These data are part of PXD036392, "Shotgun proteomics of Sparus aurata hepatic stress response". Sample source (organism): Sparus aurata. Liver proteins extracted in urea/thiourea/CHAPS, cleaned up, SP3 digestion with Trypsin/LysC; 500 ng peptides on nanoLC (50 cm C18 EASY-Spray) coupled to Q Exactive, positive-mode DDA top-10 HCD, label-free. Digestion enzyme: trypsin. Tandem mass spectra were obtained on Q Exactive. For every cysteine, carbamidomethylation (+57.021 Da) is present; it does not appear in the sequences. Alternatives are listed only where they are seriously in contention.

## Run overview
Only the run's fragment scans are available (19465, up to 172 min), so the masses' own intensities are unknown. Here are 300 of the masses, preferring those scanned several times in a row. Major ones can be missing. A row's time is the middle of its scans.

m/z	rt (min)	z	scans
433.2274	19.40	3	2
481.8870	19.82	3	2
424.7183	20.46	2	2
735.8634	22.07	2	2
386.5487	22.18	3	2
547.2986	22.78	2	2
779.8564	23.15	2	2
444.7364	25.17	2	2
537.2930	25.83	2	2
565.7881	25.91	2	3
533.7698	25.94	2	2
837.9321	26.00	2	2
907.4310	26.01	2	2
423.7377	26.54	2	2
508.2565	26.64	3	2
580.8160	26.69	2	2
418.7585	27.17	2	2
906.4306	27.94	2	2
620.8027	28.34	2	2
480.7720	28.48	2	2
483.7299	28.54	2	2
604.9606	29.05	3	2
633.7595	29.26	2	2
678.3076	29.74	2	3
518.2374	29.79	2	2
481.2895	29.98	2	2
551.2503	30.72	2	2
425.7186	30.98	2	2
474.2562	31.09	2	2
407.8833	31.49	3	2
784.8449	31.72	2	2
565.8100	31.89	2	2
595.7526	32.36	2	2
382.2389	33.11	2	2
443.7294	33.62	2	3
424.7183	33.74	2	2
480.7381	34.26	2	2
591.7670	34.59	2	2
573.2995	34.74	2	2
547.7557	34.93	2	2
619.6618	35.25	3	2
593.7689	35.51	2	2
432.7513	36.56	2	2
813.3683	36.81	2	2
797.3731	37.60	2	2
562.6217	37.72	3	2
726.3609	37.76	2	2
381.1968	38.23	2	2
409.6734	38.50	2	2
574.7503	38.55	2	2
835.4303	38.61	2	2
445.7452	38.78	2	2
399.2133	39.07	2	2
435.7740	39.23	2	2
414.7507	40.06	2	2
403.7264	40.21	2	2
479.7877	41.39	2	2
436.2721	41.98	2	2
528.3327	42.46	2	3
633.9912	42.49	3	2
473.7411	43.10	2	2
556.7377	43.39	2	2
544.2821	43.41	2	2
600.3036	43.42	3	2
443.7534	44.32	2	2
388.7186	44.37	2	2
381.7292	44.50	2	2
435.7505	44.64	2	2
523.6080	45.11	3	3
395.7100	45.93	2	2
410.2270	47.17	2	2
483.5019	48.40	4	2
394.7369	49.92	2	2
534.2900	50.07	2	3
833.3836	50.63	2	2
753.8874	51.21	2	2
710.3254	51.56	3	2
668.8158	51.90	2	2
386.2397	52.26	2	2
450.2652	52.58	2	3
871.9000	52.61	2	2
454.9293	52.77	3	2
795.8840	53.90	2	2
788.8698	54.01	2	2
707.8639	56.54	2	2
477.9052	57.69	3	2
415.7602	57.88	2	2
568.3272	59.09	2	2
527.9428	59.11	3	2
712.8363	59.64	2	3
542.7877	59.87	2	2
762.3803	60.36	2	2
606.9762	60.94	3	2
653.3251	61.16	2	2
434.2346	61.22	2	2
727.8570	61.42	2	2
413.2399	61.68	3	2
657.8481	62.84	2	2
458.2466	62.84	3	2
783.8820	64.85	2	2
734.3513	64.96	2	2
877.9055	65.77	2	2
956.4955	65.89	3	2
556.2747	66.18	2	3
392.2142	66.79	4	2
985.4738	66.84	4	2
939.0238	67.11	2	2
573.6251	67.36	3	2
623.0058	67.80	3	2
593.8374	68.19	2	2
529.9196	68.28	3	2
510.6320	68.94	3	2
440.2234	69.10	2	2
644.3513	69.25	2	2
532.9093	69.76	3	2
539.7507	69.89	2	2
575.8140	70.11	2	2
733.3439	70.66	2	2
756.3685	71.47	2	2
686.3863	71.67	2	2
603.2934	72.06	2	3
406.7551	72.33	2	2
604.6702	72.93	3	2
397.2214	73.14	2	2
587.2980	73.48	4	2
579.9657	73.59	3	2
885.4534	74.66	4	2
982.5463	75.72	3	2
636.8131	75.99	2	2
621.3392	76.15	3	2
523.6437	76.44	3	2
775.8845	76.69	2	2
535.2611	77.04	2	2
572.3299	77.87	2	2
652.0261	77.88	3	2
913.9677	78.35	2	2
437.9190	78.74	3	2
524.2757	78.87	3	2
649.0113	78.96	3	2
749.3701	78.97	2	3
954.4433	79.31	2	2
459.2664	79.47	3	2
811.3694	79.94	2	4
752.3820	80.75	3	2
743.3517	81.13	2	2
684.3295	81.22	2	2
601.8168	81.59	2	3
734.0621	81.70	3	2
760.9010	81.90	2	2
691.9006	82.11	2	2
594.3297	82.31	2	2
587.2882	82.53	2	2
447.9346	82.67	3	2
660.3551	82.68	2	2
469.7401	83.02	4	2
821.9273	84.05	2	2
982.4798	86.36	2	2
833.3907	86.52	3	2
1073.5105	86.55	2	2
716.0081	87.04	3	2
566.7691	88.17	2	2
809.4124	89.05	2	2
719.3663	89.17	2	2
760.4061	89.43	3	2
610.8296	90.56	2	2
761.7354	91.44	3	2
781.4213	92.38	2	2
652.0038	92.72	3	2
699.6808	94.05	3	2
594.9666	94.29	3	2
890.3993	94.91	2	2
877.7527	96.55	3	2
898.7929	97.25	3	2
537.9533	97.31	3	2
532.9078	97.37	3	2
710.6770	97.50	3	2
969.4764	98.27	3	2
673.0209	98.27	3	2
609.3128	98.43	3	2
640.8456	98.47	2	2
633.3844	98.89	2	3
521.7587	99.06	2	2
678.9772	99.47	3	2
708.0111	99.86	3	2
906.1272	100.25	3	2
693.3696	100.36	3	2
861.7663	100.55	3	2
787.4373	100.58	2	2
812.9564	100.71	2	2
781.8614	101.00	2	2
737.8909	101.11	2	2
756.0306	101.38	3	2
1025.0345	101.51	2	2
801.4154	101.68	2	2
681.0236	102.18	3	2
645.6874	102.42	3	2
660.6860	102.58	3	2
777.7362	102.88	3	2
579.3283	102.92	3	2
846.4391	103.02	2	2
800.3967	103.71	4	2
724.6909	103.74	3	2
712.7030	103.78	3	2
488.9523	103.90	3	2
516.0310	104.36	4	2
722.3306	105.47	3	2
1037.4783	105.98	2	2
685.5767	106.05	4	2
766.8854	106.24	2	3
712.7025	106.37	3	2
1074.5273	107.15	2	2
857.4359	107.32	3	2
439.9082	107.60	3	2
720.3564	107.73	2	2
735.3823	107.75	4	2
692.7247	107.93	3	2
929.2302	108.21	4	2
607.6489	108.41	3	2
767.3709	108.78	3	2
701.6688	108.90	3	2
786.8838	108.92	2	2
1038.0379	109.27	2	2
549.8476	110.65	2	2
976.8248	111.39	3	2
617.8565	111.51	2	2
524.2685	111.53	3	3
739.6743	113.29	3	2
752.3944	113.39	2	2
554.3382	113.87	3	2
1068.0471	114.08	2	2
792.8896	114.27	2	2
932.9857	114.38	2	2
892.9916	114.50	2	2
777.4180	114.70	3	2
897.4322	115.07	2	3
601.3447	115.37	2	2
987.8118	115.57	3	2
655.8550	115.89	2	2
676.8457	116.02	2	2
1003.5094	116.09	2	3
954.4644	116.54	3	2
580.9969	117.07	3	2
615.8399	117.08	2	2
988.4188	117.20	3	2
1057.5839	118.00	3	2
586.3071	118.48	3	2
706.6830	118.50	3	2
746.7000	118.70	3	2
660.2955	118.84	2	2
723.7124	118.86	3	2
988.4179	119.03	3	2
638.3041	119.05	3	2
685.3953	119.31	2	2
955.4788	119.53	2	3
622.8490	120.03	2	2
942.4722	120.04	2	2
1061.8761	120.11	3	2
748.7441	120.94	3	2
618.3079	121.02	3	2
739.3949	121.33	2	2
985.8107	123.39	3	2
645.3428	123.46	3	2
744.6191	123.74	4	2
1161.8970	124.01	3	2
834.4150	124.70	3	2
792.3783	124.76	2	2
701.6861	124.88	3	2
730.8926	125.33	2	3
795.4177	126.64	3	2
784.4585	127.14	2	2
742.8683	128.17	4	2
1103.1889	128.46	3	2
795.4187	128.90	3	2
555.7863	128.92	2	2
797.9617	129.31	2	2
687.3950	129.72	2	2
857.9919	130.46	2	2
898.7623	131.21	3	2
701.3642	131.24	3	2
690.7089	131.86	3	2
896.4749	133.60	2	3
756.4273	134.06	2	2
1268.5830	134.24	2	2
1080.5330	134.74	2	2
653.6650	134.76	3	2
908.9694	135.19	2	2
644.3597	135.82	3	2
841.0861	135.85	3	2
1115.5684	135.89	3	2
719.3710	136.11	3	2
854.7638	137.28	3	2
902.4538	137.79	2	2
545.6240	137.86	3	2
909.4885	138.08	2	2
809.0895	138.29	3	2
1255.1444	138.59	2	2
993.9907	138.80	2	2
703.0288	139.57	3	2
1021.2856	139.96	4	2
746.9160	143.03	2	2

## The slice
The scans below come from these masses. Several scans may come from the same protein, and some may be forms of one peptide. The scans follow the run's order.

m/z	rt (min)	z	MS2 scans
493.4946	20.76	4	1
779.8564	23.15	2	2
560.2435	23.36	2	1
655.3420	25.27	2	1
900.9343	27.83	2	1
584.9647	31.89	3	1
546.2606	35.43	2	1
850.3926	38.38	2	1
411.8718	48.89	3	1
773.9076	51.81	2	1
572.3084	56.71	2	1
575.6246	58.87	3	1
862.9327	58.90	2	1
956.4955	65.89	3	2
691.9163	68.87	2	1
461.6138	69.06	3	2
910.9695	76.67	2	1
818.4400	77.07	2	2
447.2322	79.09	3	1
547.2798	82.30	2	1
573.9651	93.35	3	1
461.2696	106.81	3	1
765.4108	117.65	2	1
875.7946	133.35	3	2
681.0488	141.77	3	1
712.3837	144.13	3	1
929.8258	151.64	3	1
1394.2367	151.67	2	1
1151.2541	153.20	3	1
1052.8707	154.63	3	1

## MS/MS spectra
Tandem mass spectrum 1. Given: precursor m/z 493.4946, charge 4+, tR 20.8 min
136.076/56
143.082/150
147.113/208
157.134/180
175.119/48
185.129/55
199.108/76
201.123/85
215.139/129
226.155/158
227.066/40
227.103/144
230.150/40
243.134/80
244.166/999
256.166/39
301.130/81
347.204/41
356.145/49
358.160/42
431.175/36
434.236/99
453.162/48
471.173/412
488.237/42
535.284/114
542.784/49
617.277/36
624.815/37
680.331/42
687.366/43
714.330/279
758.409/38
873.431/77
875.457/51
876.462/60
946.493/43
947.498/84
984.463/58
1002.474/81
Annotated peaks:
147.113: y(1) +K
244.166: y(2) +P
488.237: y(4) +ED
617.277: y(5) +E
714.330: y(6) +P
143.082: b(2) +AA
256.166: b(3) +I
226.155: y(2)-H2O
356.145: int(PEE)
358.160: int(IED)
431.175: int(EEAT)
471.173: int(PEED)
Interpretation: AAIEDAKKEEATPEEDPK (90%)
Protein: Nucleosome assembly protein 1-like 4a (nap1l4a, A0A671XFZ9)

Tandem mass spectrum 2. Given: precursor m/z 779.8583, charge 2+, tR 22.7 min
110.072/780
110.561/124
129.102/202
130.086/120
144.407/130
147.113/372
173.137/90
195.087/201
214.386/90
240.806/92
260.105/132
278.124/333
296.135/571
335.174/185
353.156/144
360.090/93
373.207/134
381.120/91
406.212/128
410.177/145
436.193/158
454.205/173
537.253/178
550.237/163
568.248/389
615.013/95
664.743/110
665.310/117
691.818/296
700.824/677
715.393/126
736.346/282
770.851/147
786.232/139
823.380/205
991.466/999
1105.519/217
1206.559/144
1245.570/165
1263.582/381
Annotated peaks:
147.113: y(1) +K
335.174: y(3) +GM
406.212: y(4) +A
537.253: y(5) +M
991.466: y(10)
1105.519: y(11) +N
1206.559: y(12) +T
1263.582: y(13) +G
700.824: y(14)(2+) +H
296.135: b(3) +SAH
353.156: b(4) +G
454.205: b(5) +T
568.248: b(6) +N
736.346: b(8) +PA
823.380: b(9) +S
129.102: y(1)-H2O
130.086: y(1)-NH3
1245.570: y(13)-H2O
691.818: y(14)-H2O(2+)
278.124: b(3)-H2O
436.193: b(5)-H2O
550.237: b(6)-H2O
770.851: precursor-H2O(2+)
195.087: int(HG)
260.105: int(QM)
410.177: int(HGTN)
110.072: H immonium
Interpretation: SAHGTNPASAQMAGMK (99%)
Protein: Glycine cleavage system P protein (GLDC, A0A671UM37)

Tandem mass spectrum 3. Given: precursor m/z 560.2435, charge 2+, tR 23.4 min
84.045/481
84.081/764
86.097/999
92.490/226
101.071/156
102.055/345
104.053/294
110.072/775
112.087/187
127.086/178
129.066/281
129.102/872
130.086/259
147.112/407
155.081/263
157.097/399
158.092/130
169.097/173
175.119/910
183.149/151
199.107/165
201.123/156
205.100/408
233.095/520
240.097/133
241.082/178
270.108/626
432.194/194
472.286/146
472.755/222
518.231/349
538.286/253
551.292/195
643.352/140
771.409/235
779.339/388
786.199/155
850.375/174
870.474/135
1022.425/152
Annotated peaks:
175.119: y(1) +R
518.231: y(6)
779.339: y(9) +GGF
850.375: y(10) +A
1022.425: y(12) +GD
155.081: b(2) +PG
270.108: b(3) +D
158.092: y(1)-NH3
127.086: a(2)
112.087: R-NH3 immonium
Interpretation: PGDAGGFGGGGDR (99%)
Protein: TAF15 RNA polymerase II, TATA box binding protein (TBP)-associated factor (taf15, A0A671WAD5)

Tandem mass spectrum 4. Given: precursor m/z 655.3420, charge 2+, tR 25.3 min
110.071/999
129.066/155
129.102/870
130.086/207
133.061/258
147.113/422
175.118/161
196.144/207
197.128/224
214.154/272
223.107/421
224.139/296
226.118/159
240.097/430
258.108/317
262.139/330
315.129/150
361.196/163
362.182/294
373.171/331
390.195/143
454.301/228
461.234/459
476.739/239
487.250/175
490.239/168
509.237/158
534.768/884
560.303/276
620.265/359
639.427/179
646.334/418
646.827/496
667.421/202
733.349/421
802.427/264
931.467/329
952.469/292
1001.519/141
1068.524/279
Annotated peaks:
147.113: y(1) +K
262.139: y(2) +D
390.195: y(3) +Q
461.234: y(4) +A
560.303: y(5) +V
802.427: y(7) +EL
931.467: y(8) +E
1068.524: y(9) +H
534.768: y(9)(2+)
129.102: y(1)-H2O
130.086: y(1)-NH3
373.171: y(3)-NH3
224.139: b(2)-H2O
361.196: b(3)-H2O
362.182: b(3)-NH3
490.239: b(4)-H2O
620.265: b(5)-NH3
733.349: b(6)-NH3
214.154: a(2)
646.334: precursor-H2O(2+)
646.827: precursor-NH3(2+)
315.129: int(AQD)
509.237: int(LHEE)
110.071: H immonium
Interpretation: QLHEELVAQDK (99%)
Protein: Carnitine O-palmitoyltransferase 2, mitochondrial (CPT2, A0A671UYL3)

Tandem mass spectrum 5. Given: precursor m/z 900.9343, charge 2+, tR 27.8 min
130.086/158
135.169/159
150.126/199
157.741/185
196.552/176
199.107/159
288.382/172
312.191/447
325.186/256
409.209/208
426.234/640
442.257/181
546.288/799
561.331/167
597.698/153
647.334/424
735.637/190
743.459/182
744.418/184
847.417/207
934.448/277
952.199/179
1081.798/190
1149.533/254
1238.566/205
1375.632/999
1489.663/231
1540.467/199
Annotated peaks:
1375.632: y(14)
1489.663: y(15) +N
199.107: b(2) +TP
312.191: b(3) +L
426.234: b(4) +N
130.086: y(1)-NH3
409.209: b(4)-NH3
325.186: int(PLN)
Interpretation: TPLNEGVDPASTQGAESK (60%)
Protein: BCR activator of RhoGEF and GTPase (BCR, A0A671URX0), if the peptide is right

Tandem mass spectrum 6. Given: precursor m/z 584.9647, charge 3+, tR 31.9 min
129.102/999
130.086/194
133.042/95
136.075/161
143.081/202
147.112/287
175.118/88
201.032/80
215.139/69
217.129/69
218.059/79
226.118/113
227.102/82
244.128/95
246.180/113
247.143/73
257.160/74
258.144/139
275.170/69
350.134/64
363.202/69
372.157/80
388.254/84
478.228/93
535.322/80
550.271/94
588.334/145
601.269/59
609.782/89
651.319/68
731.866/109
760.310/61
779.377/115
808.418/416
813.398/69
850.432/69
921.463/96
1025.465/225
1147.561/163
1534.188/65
Annotated peaks:
147.112: y(1) +K
275.170: y(2) +Q
388.254: y(3) +I
535.322: y(4) +F
850.432: y(7) +GEE
921.463: y(8) +A
1147.561: y(10) +PE
363.202: b(3) +KYA
478.228: b(4) +D
609.782: b(11)(2+)
129.102: y(1)-H2O
130.086: y(1)-NH3
257.160: y(2)-H2O
258.144: y(2)-NH3
601.269: b(11)-NH3(2+)
350.134: int(YAD)
136.075: Y immonium
Interpretation: KYADKPEAGEEFIQK (99%)
Protein: 3-hydroxyacyl-CoA dehydrogenase (HADH, A0A671WSK9)

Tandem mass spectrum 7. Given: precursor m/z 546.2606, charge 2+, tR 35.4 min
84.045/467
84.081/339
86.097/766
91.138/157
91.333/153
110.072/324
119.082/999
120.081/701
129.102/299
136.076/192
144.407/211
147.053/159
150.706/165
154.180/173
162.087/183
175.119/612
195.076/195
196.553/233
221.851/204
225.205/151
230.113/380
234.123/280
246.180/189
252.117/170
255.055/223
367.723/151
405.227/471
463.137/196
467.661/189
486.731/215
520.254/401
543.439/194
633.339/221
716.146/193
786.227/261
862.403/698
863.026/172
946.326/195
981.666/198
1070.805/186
Annotated peaks:
175.119: y(1) +R
405.227: y(3) +MV
520.254: y(4) +D
633.339: y(5) +I
862.403: y(7) +DN
230.113: b(2) +TQ
252.117: y(4)-NH3(2+)
486.731: y(8)-H2O(2+)
84.045: Q-NH3 immonium
86.097: L/I immonium
Interpretation: TQDNIDMVR (99%)
Protein: Prothrombin (f2, A0A671UFW5)

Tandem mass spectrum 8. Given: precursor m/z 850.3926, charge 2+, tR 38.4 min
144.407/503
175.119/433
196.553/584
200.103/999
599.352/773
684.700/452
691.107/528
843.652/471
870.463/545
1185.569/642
Annotated peaks:
175.119: y(1) +R
599.352: y(5)
870.463: y(8) +AAE
1185.569: y(11) +GEE
200.103: b(2) +AQ
Interpretation: AQEDAGEEAAEPVVER (90%)
Protein: WD repeat-containing protein 3 (WDR3, A0A671UE18)

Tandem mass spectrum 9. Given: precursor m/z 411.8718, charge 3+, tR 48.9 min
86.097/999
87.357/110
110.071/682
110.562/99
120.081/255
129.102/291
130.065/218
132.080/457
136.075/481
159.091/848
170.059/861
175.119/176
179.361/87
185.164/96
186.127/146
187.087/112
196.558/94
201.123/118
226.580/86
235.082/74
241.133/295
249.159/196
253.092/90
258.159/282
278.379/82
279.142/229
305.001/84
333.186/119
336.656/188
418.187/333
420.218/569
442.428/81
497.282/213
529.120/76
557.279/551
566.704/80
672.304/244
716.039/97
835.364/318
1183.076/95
Annotated peaks:
175.119: y(1) +R
333.186: y(3) +TG
420.218: y(4) +S
557.279: y(5) +H
279.142: y(5)(2+)
672.304: y(6) +D
336.656: y(6)(2+)
835.364: y(7) +Y
418.187: y(7)(2+)
258.159: a(2)
253.092: int(DH)
86.097: L/I immonium
110.071: H immonium
136.075: Y immonium
159.091: W immonium
Interpretation: WVLYDHSTGR (99%)
Protein: Mammalian ependymin-related protein 1 (EPDR1, A0A671X211)

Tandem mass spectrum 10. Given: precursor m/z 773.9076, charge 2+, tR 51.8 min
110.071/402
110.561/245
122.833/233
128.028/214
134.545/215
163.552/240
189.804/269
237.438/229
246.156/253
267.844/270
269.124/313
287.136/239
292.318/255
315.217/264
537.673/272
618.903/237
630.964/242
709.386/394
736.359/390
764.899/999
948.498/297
Annotated peaks:
246.156: y(2) +AR
709.386: y(7)
764.899: precursor-H2O(2+)
110.071: H immonium
Interpretation: RPVTETGPAPSHAAR (50%)
Protein: Spermatogenesis-associated protein 2 PUB-like domain-containing protein (LOC115596610, A0A671VA94), if the peptide is right

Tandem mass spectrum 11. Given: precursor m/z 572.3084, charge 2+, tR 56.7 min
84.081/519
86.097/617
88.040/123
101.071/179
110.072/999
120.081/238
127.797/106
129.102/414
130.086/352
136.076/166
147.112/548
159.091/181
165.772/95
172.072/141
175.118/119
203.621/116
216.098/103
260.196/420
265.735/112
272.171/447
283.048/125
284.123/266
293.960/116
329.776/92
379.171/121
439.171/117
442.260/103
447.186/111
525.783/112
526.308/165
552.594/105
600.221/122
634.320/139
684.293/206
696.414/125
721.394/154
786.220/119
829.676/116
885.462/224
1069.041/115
Annotated peaks: -
Interpretation: no peptide assigned

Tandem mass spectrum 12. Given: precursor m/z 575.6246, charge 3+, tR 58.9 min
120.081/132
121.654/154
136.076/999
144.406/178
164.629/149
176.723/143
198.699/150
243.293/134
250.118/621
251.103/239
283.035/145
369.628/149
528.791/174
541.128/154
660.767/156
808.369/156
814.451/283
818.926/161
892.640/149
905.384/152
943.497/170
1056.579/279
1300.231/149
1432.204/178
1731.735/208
Annotated peaks:
814.451: y(8)
943.497: y(9) +E
1056.579: y(10) +L
528.791: y(10)(2+)
250.118: a(2)
136.076: Y immonium
Interpretation: NYDYILETGRAPQGK (60%)
Protein: Glycine N-methyltransferase (GNMT, A0A671WPK4), if the peptide is right

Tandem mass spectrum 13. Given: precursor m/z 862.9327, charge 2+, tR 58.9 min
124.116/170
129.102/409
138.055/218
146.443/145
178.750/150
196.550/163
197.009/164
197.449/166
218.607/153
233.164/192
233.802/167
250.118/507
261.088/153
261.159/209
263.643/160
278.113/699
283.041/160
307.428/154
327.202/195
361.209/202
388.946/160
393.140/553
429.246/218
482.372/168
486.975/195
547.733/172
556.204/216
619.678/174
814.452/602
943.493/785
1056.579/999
Annotated peaks:
429.246: y(4)
814.452: y(8)
943.493: y(9) +E
1056.579: y(10) +L
278.113: b(2) +NY
393.140: b(3) +D
556.204: b(4) +Y
129.102: y(1)-H2O
261.088: b(2)-NH3
250.118: a(2)
Interpretation: NYDYILETGRAPQGK (99%)
Protein: Glycine N-methyltransferase (GNMT, A0A671WPK4)

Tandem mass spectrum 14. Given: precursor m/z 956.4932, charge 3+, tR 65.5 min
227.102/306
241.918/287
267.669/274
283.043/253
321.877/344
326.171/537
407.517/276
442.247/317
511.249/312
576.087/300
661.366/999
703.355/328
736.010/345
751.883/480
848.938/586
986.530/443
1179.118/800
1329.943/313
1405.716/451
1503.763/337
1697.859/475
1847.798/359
Annotated peaks:
1405.716: y(16)
703.355: y(16)(2+)
751.883: y(17)(2+) +P
848.938: y(19)(2+) +PP
1179.118: y(26)(2+)
511.249: b(5)
326.171: int(PEV)
Interpretation: GQPEVPPGLPAQPPPPPPPAGGSSGGGDKPK (60%)
Protein: ATPase family AAA domain containing 3A (ATAD3A, A0A671TGE2), if the peptide is right

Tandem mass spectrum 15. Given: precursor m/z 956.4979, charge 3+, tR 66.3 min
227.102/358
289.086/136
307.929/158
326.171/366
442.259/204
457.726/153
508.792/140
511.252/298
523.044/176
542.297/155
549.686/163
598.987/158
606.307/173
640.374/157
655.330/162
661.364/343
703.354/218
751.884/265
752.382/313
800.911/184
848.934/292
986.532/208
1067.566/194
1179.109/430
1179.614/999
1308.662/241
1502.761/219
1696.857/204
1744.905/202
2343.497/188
Annotated peaks:
606.307: y(14)(2+)
1308.662: y(15) +P
703.354: y(16)(2+) +P
1502.761: y(17) +P
751.884: y(17)(2+)
1696.857: y(19) +PP
848.934: y(19)(2+)
1179.109: y(26)(2+)
511.252: b(5)
326.171: int(PEV)
752.382: y(17)(2+) M+1
1179.614: y(26)(2+) M+1
Interpretation: GQPEVPPGLPAQPPPPPPPAGGSSGGGDKPK (60%)
Protein: ATPase family AAA domain containing 3A (ATAD3A, A0A671TGE2), if the peptide is right

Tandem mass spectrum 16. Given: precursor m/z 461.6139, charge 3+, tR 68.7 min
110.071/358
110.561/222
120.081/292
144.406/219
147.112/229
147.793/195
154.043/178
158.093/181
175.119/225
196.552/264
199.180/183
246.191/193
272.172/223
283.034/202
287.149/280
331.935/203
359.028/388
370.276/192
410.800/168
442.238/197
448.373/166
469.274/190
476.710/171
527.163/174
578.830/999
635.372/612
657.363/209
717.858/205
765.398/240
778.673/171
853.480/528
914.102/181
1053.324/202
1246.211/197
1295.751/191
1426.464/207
Annotated peaks:
175.119: y(1) +R
272.172: y(2) +P
657.363: y(6)
853.480: y(8) +PV
578.830: y(10)(2+) +FR
635.372: y(11)(2+) +L
158.093: y(1)-NH3
199.180: a(2)
120.081: F immonium
Interpretation: ILFRPVSGQLPR (99%)
Protein: Prohibitin (PHB1, A0A671W5R5)

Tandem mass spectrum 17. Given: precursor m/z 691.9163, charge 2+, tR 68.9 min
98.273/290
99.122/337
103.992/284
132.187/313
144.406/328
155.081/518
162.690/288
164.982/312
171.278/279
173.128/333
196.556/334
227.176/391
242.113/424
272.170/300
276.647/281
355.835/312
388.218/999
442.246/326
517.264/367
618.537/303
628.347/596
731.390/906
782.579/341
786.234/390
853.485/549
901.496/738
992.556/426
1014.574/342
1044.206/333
Annotated peaks:
272.170: y(2) +PR
853.485: y(8)
227.176: b(2) +IL
992.556: y(9)-NH3
Interpretation: ILFRPVSGQLPR (90%)
Protein: Prohibitin (PHB1, A0A671W5R5)
Probably co-isolated: AGPGSLAVTIEGPSK, charge 2, m/z 692.38; its peaks: y(4) 388.218, y(5) 517.264, y(7) 731.390, y(9) 901.496

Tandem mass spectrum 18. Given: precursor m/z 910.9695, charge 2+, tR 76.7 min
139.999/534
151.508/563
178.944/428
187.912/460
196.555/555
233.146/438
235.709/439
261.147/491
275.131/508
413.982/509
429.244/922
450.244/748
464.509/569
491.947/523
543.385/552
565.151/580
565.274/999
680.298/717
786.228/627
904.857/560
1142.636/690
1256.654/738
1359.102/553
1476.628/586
Annotated peaks:
450.244: y(3) +QFR
565.274: y(4) +D
680.298: y(5) +D
1256.654: b(11)
Interpretation: YLAAQRPLLDDDQFR (60%)
Protein: Carnitine O-palmitoyltransferase 2, mitochondrial (CPT2, A0A671UYL3), if the peptide is right

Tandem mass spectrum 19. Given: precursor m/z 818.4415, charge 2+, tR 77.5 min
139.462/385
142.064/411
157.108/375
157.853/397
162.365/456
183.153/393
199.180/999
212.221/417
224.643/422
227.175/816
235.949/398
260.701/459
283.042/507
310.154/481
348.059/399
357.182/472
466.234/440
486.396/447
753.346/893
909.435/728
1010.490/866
Annotated peaks:
466.234: y(4)
753.346: y(7) +TAD
909.435: y(9) +GV
1010.490: y(10) +T
227.175: b(2) +II
157.108: y(1)-H2O
199.180: a(2)
Interpretation: IIINTATGVTADYAGR (90%)
Protein: Carcinoembryonic antigen-related cell adhesion molecule 6-like (LOC115568104, A0A671W9P8)

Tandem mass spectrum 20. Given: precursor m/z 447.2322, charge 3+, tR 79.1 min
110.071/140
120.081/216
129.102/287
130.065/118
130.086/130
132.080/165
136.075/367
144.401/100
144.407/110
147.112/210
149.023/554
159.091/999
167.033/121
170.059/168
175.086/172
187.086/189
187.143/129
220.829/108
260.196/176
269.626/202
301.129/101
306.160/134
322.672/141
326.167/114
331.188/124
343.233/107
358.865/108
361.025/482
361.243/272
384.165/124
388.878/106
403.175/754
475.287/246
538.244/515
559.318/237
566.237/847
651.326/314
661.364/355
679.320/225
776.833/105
Annotated peaks:
147.112: y(1) +K
260.196: y(2) +L
361.243: y(3) +T
475.287: y(4) +N
661.364: y(5) +W
331.188: y(5)(2+)
403.175: b(3) +MRD
566.237: b(4) +Y
679.320: b(5) +I
129.102: y(1)-H2O
130.086: y(1)-NH3
343.233: y(3)-H2O
322.672: y(5)-NH3(2+)
538.244: a(4)
651.326: a(5)
301.129: int(WN)
136.075: Y immonium
159.091: W immonium
Interpretation: MRDYIWNTLK (99%)
Protein: Citrate synthase (CS, A0A0B4KJH3)

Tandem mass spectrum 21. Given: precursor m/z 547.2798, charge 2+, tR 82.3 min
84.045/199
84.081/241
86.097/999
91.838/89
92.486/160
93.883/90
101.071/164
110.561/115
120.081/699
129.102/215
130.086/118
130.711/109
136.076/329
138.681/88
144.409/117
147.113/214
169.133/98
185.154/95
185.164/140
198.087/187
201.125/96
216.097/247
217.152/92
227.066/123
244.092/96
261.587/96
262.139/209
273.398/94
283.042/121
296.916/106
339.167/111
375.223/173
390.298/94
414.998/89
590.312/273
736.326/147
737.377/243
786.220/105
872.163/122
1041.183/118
Annotated peaks:
147.113: y(1) +K
262.139: y(2) +D
375.223: y(3) +L
590.312: y(5) +SQ
737.377: y(6) +F
244.092: b(2) +QD
129.102: y(1)-H2O
130.086: y(1)-NH3
227.066: b(2)-NH3
339.167: b(3)-H2O
101.071: a(1)
216.097: a(2)
84.045: Q-NH3 immonium
84.081: K-NH3 immonium
86.097: L/I immonium
120.081: F immonium
Interpretation: QDLFSQLDK (99%)
Protein: 3-hydroxyacyl-CoA dehydrogenase (HADH, A0A671WSK9)

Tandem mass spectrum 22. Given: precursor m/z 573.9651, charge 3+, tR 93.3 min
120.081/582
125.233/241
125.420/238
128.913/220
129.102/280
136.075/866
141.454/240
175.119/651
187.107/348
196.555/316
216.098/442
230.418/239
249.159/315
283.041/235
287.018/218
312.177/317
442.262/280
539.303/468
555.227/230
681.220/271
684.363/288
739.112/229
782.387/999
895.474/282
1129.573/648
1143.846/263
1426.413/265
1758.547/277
Annotated peaks:
175.119: y(1) +R
312.177: y(2) +H
539.303: y(4) +NI
782.387: y(6) +NE
895.474: y(7) +I
1129.573: y(9) +SF
187.107: b(2) +VS
216.098: int(SQ)
120.081: F immonium
136.075: Y immonium
Interpretation: VSQYLSFINENIHR (99%)
Protein: Tryptase-like (LOC115574953, A0A671U7T3)

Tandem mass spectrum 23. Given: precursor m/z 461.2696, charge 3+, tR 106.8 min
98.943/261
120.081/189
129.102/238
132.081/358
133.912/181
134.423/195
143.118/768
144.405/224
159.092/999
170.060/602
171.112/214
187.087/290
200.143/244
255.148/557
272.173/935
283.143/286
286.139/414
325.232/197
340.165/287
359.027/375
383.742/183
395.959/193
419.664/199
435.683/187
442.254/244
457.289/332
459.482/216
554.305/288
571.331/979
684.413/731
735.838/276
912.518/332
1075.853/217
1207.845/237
Annotated peaks:
272.173: y(2) +PR
457.289: y(4) +GK
571.331: y(5) +N
684.413: y(6) +L
912.518: y(8) +DL
255.148: y(2)-NH3
554.305: y(5)-NH3
143.118: int(IG-CO)
171.112: int(IG)
286.139: int(GLD)
159.092: W immonium
Interpretation: WIGLDLLNGKPR (90%)
Protein: T-complex protein 1 subunit alpha (TCP1, A0A671UZ95)

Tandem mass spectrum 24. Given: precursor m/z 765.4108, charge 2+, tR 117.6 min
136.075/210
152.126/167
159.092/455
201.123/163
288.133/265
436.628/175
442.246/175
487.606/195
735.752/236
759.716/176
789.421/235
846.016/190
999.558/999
Annotated peaks:
789.421: y(6)
999.558: y(8) +PI
288.133: b(2) +WT
159.092: W immonium
Interpretation: WTGSVPILQQWSK (90%)
Protein: protein-glutamine gamma-glutamyltransferase (tgm2l, A0A671VEC6)

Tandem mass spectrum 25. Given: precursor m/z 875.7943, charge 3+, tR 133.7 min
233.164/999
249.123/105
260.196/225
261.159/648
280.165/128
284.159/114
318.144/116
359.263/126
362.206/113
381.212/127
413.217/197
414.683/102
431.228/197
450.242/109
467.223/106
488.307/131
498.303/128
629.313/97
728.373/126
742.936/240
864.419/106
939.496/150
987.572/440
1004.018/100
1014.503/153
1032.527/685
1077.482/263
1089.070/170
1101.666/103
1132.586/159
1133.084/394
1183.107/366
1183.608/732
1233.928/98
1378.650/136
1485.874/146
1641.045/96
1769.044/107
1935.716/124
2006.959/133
Annotated peaks:
260.196: y(2) +LK
359.263: y(3) +V
488.307: y(4) +E
987.572: y(9)
742.936: y(13)(2+)
939.496: y(16)(2+) +DYD
1004.018: y(17)(2+) +E
1032.527: y(18)(2+) +G
1089.070: y(19)(2+) +I
1132.586: y(20)(2+) +S
1183.107: y(21)(2+) +T
261.159: b(2) +IF
362.206: b(3) +T
431.228: b(4)-H2O
233.164: a(2)
249.123: int(FT)
498.303: int(ERVL)
629.313: int(PSITTE)
1133.084: y(20)(2+) M+1
1183.608: y(21)(2+) M+1
Interpretation: IFTSIGEDYDERVLPSITTEVLK (99%)
Protein: Prohibitin (PHB1, A0A671W5R5)

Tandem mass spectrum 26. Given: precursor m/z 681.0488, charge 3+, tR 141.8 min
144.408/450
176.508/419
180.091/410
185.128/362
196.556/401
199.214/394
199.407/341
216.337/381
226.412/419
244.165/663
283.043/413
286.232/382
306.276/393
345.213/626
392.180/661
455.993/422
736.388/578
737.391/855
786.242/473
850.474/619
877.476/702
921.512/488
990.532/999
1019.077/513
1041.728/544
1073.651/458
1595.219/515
Annotated peaks:
244.165: y(2) +PK
345.213: y(3) +T
736.388: y(6) +DYL
737.391: b(8)
850.474: b(9) +I
921.512: b(10) +A
990.532: b(11)-H2O
392.180: int(LDY)
Interpretation: ASLLASHGIASLALDYLTPK (90%)
Protein: Peroxisomal succinyl-coenzyme A thioesterase-like (LOC115586658, A0A671YKR2)

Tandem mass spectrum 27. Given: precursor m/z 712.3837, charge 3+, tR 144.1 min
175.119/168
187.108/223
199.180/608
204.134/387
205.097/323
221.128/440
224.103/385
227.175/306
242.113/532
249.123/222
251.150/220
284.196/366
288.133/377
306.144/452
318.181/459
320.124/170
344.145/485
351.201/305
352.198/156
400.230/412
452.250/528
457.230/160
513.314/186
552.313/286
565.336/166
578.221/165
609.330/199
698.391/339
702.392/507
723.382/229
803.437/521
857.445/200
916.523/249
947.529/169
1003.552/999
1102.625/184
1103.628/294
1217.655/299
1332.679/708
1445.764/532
Annotated peaks:
204.134: y(2) +GK
351.201: y(3) +F
452.250: y(4) +T
565.336: y(5) +L
702.392: y(6) +H
803.437: y(7) +T
916.523: y(8) +L
1003.552: y(9) +S
1102.625: y(10) +V
1217.655: y(11) +D
609.330: y(11)(2+)
1445.764: y(13) +LD
723.382: y(13)(2+)
187.108: y(2)-NH3
242.113: b(3)-H2O
199.180: int(LI-CO)
205.097: int(FG)
221.128: int(TF-CO)
227.175: int(LI)
249.123: int(TF)
251.150: int(HL)
284.196: int(GLI)
288.133: int(TFG-H2O)
306.144: int(TFG)
318.181: int(FGL)
344.145: int(LDD)
352.198: int(LTH)
457.230: int(ILDD)
Interpretation: ASTFGLILDDVSLTHLTFGK (99%)
Protein: Prohibitin (PHB1, A0A671W5R5)

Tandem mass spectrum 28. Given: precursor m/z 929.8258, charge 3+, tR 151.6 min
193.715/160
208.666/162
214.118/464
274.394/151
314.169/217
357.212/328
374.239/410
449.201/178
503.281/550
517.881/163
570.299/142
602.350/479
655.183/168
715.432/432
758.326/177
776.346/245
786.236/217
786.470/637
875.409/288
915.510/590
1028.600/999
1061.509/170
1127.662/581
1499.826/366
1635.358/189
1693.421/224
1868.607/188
Annotated peaks:
374.239: y(3) +NLK
503.281: y(4) +E
602.350: y(5) +V
715.432: y(6) +I
786.470: y(7) +A
915.510: y(8) +E
1028.600: y(9) +I
1127.662: y(10) +V
1499.826: y(14)
214.118: b(2) +NV
776.346: b(8)
875.409: b(9) +V
1061.509: b(11) +SV
357.212: y(3)-NH3
758.326: b(8)-H2O
314.169: int(IEA)
Interpretation: NVSTSTDAVSVVQGSDLVIEAIVENLK (99%)
Protein: 3-hydroxyacyl-CoA dehydrogenase (HADH, A0A671WSK9)

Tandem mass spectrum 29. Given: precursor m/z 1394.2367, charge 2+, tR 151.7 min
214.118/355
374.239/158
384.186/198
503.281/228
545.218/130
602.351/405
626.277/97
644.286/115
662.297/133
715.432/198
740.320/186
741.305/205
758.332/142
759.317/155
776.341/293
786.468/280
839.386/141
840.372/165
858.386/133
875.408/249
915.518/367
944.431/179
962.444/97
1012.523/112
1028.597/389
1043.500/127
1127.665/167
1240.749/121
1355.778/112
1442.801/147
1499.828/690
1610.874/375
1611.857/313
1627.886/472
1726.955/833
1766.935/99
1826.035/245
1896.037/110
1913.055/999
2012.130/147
The same neutral mass as scan 28, at another charge and at about the same time. Recurring here: that scan's y(4), y(5), y(6), y(7), y(8), y(9), y(10) and y(14).
Annotated peaks:
374.239: y(3) +NLK
503.281: y(4) +E
602.351: y(5) +V
715.432: y(6) +I
786.468: y(7) +A
915.518: y(8) +E
1028.597: y(9) +I
1127.665: y(10) +V
1240.749: y(11) +L
1355.778: y(12) +D
1442.801: y(13) +S
1499.828: y(14) +G
1627.886: y(15) +Q
1726.955: y(16) +V
1826.035: y(17) +V
1913.055: y(18) +S
2012.130: y(19) +V
214.118: b(2) +NV
776.341: b(8)
875.408: b(9) +V
962.444: b(10) +S
1610.874: y(15)-NH3
1896.037: y(18)-NH3
384.186: b(4)-H2O
758.332: b(8)-H2O
759.317: b(8)-NH3
858.386: b(9)-NH3
944.431: b(10)-H2O
1043.500: b(11)-H2O
Interpretation: NVSTSTDAVSVVQGSDLVIEAIVENLK (99%)
Protein: 3-hydroxyacyl-CoA dehydrogenase (HADH, A0A671WSK9)

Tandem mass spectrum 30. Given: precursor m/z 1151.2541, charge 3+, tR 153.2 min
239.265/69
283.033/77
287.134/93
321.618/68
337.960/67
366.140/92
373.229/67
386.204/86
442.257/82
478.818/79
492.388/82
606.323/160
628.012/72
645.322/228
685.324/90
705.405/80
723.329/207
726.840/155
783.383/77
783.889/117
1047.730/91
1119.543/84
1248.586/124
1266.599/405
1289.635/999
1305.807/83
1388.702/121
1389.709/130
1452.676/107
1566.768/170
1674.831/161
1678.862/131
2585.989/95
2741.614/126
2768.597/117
Annotated peaks:
606.323: y(5)
1289.635: y(11)
645.322: y(11)(2+)
1388.702: y(12) +V
1674.831: y(15) +TGQ
723.329: b(8)
1266.599: b(13)
1452.676: b(14) +W
366.140: b(5)-H2O
1248.586: b(13)-H2O
287.134: int(TGQ)
386.204: int(VTGQ)
1389.709: y(12) M+1
Interpretation: GPGGDEPLPEGLFWLLVTGQVPTEEQVSWVSK (90%)
Protein: Citrate synthase (CS, A0A0B4KJH3)

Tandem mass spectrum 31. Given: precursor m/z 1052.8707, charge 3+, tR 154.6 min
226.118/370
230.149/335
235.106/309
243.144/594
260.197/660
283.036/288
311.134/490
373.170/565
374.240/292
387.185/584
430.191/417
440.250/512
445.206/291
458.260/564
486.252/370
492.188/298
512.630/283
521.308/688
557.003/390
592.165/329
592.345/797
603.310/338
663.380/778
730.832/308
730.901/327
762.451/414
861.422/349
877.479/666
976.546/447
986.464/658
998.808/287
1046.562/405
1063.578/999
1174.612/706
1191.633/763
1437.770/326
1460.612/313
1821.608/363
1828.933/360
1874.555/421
Annotated peaks:
260.197: y(2) +KI
374.240: y(3) +N
521.308: y(4) +F
592.345: y(5) +A
663.380: y(6) +A
762.451: y(7) +V
877.479: y(8) +D
976.546: y(9) +V
1063.578: y(10) +S
1191.633: y(11) +Q
1437.770: y(13) +FV
1828.933: y(16) +FED
373.170: b(4)
486.252: b(5) +I
986.464: b(9)
1046.562: y(10)-NH3
1174.612: y(11)-NH3
230.149: a(3)
458.260: a(5)
243.144: int(NK)
387.185: int(GTDI)
430.191: int(QSVD)
Interpretation: VGTDILEEEITKFEDFVQSVDVAAFNKI (99%)
Protein: Eukaryotic translation elongation factor 1 delta a (guanine nucleotide exchange protein) (eef1da, A0A671VK19)

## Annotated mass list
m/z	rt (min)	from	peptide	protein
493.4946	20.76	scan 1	AAIEDAKKEEATPEEDPK	nap1l4a
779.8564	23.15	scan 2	SAHGTNPASAQMAGMK	GLDC
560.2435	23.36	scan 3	PGDAGGFGGGGDR	taf15
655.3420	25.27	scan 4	QLHEELVAQDK	CPT2
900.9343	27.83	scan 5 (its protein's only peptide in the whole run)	TPLNEGVDPASTQGAESK (uncertain)	BCR, if the peptide is right (rests on one peptide)
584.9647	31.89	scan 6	KYADKPEAGEEFIQK	HADH
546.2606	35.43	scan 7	TQDNIDMVR	Prothrombin (A0A671UFW5)
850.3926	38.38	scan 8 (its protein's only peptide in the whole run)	AQEDAGEEAAEPVVER	WDR3 (rests on one peptide)
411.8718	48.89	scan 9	WVLYDHSTGR	EPDR1
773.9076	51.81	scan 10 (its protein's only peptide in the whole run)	RPVTETGPAPSHAAR (only a guess)	Spermatogenesis-associated protein 2 PUB-like domain-containing protein (A0A671VA94), if the peptide is right (rests on one peptide)
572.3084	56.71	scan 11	unknown	-
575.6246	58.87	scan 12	NYDYILETGRAPQGK (uncertain)	GNMT, if the peptide is right
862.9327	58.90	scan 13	NYDYILETGRAPQGK	GNMT
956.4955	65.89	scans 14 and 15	GQPEVPPGLPAQPPPPPPPAGGSSGGGDKPK (uncertain)	ATAD3A, if the peptide is right
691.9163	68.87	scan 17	ILFRPVSGQLPR	PHB1
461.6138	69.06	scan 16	ILFRPVSGQLPR	PHB1
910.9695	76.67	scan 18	YLAAQRPLLDDDQFR (uncertain)	CPT2, if the peptide is right
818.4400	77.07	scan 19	IIINTATGVTADYAGR	Carcinoembryonic antigen-related cell adhesion molecule 6-like (A0A671W9P8)
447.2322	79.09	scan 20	MRDYIWNTLK	Citrate synthase (A0A0B4KJH3)
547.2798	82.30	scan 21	QDLFSQLDK	HADH
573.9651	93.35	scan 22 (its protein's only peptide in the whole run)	VSQYLSFINENIHR	Tryptase-like (A0A671U7T3) (rests on one peptide)
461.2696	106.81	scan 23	WIGLDLLNGKPR	TCP1
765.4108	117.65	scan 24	WTGSVPILQQWSK	tgm2l
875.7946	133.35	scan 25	IFTSIGEDYDERVLPSITTEVLK	PHB1
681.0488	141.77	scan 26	ASLLASHGIASLALDYLTPK	Peroxisomal succinyl-coenzyme A thioesterase-like (A0A671YKR2)
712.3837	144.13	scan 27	ASTFGLILDDVSLTHLTFGK	PHB1
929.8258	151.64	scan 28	NVSTSTDAVSVVQGSDLVIEAIVENLK	HADH
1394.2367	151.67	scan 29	NVSTSTDAVSVVQGSDLVIEAIVENLK	HADH
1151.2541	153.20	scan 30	GPGGDEPLPEGLFWLLVTGQVPTEEQVSWVSK	Citrate synthase (A0A0B4KJH3)
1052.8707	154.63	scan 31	VGTDILEEEITKFEDFVQSVDVAAFNKI	eef1da

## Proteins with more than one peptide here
- Scans 6, 21, 28 and 29: 3 peptides of 3-hydroxyacyl-CoA dehydrogenase (HADH, A0A671WSK9). These scans cover residues 76-90, 94-120 and 123-131 of its 313 residues.
- Scans 16, 17, 25 and 27: 3 peptides of Prohibitin (PHB1, A0A671W5R5). These scans cover residues 93-127 and 157-176 of its 271 residues.
- Scans 20 and 30: 2 peptides of Citrate synthase (CS, A0A0B4KJH3). These scans cover residues 111-142 and 331-340 of its 469 residues.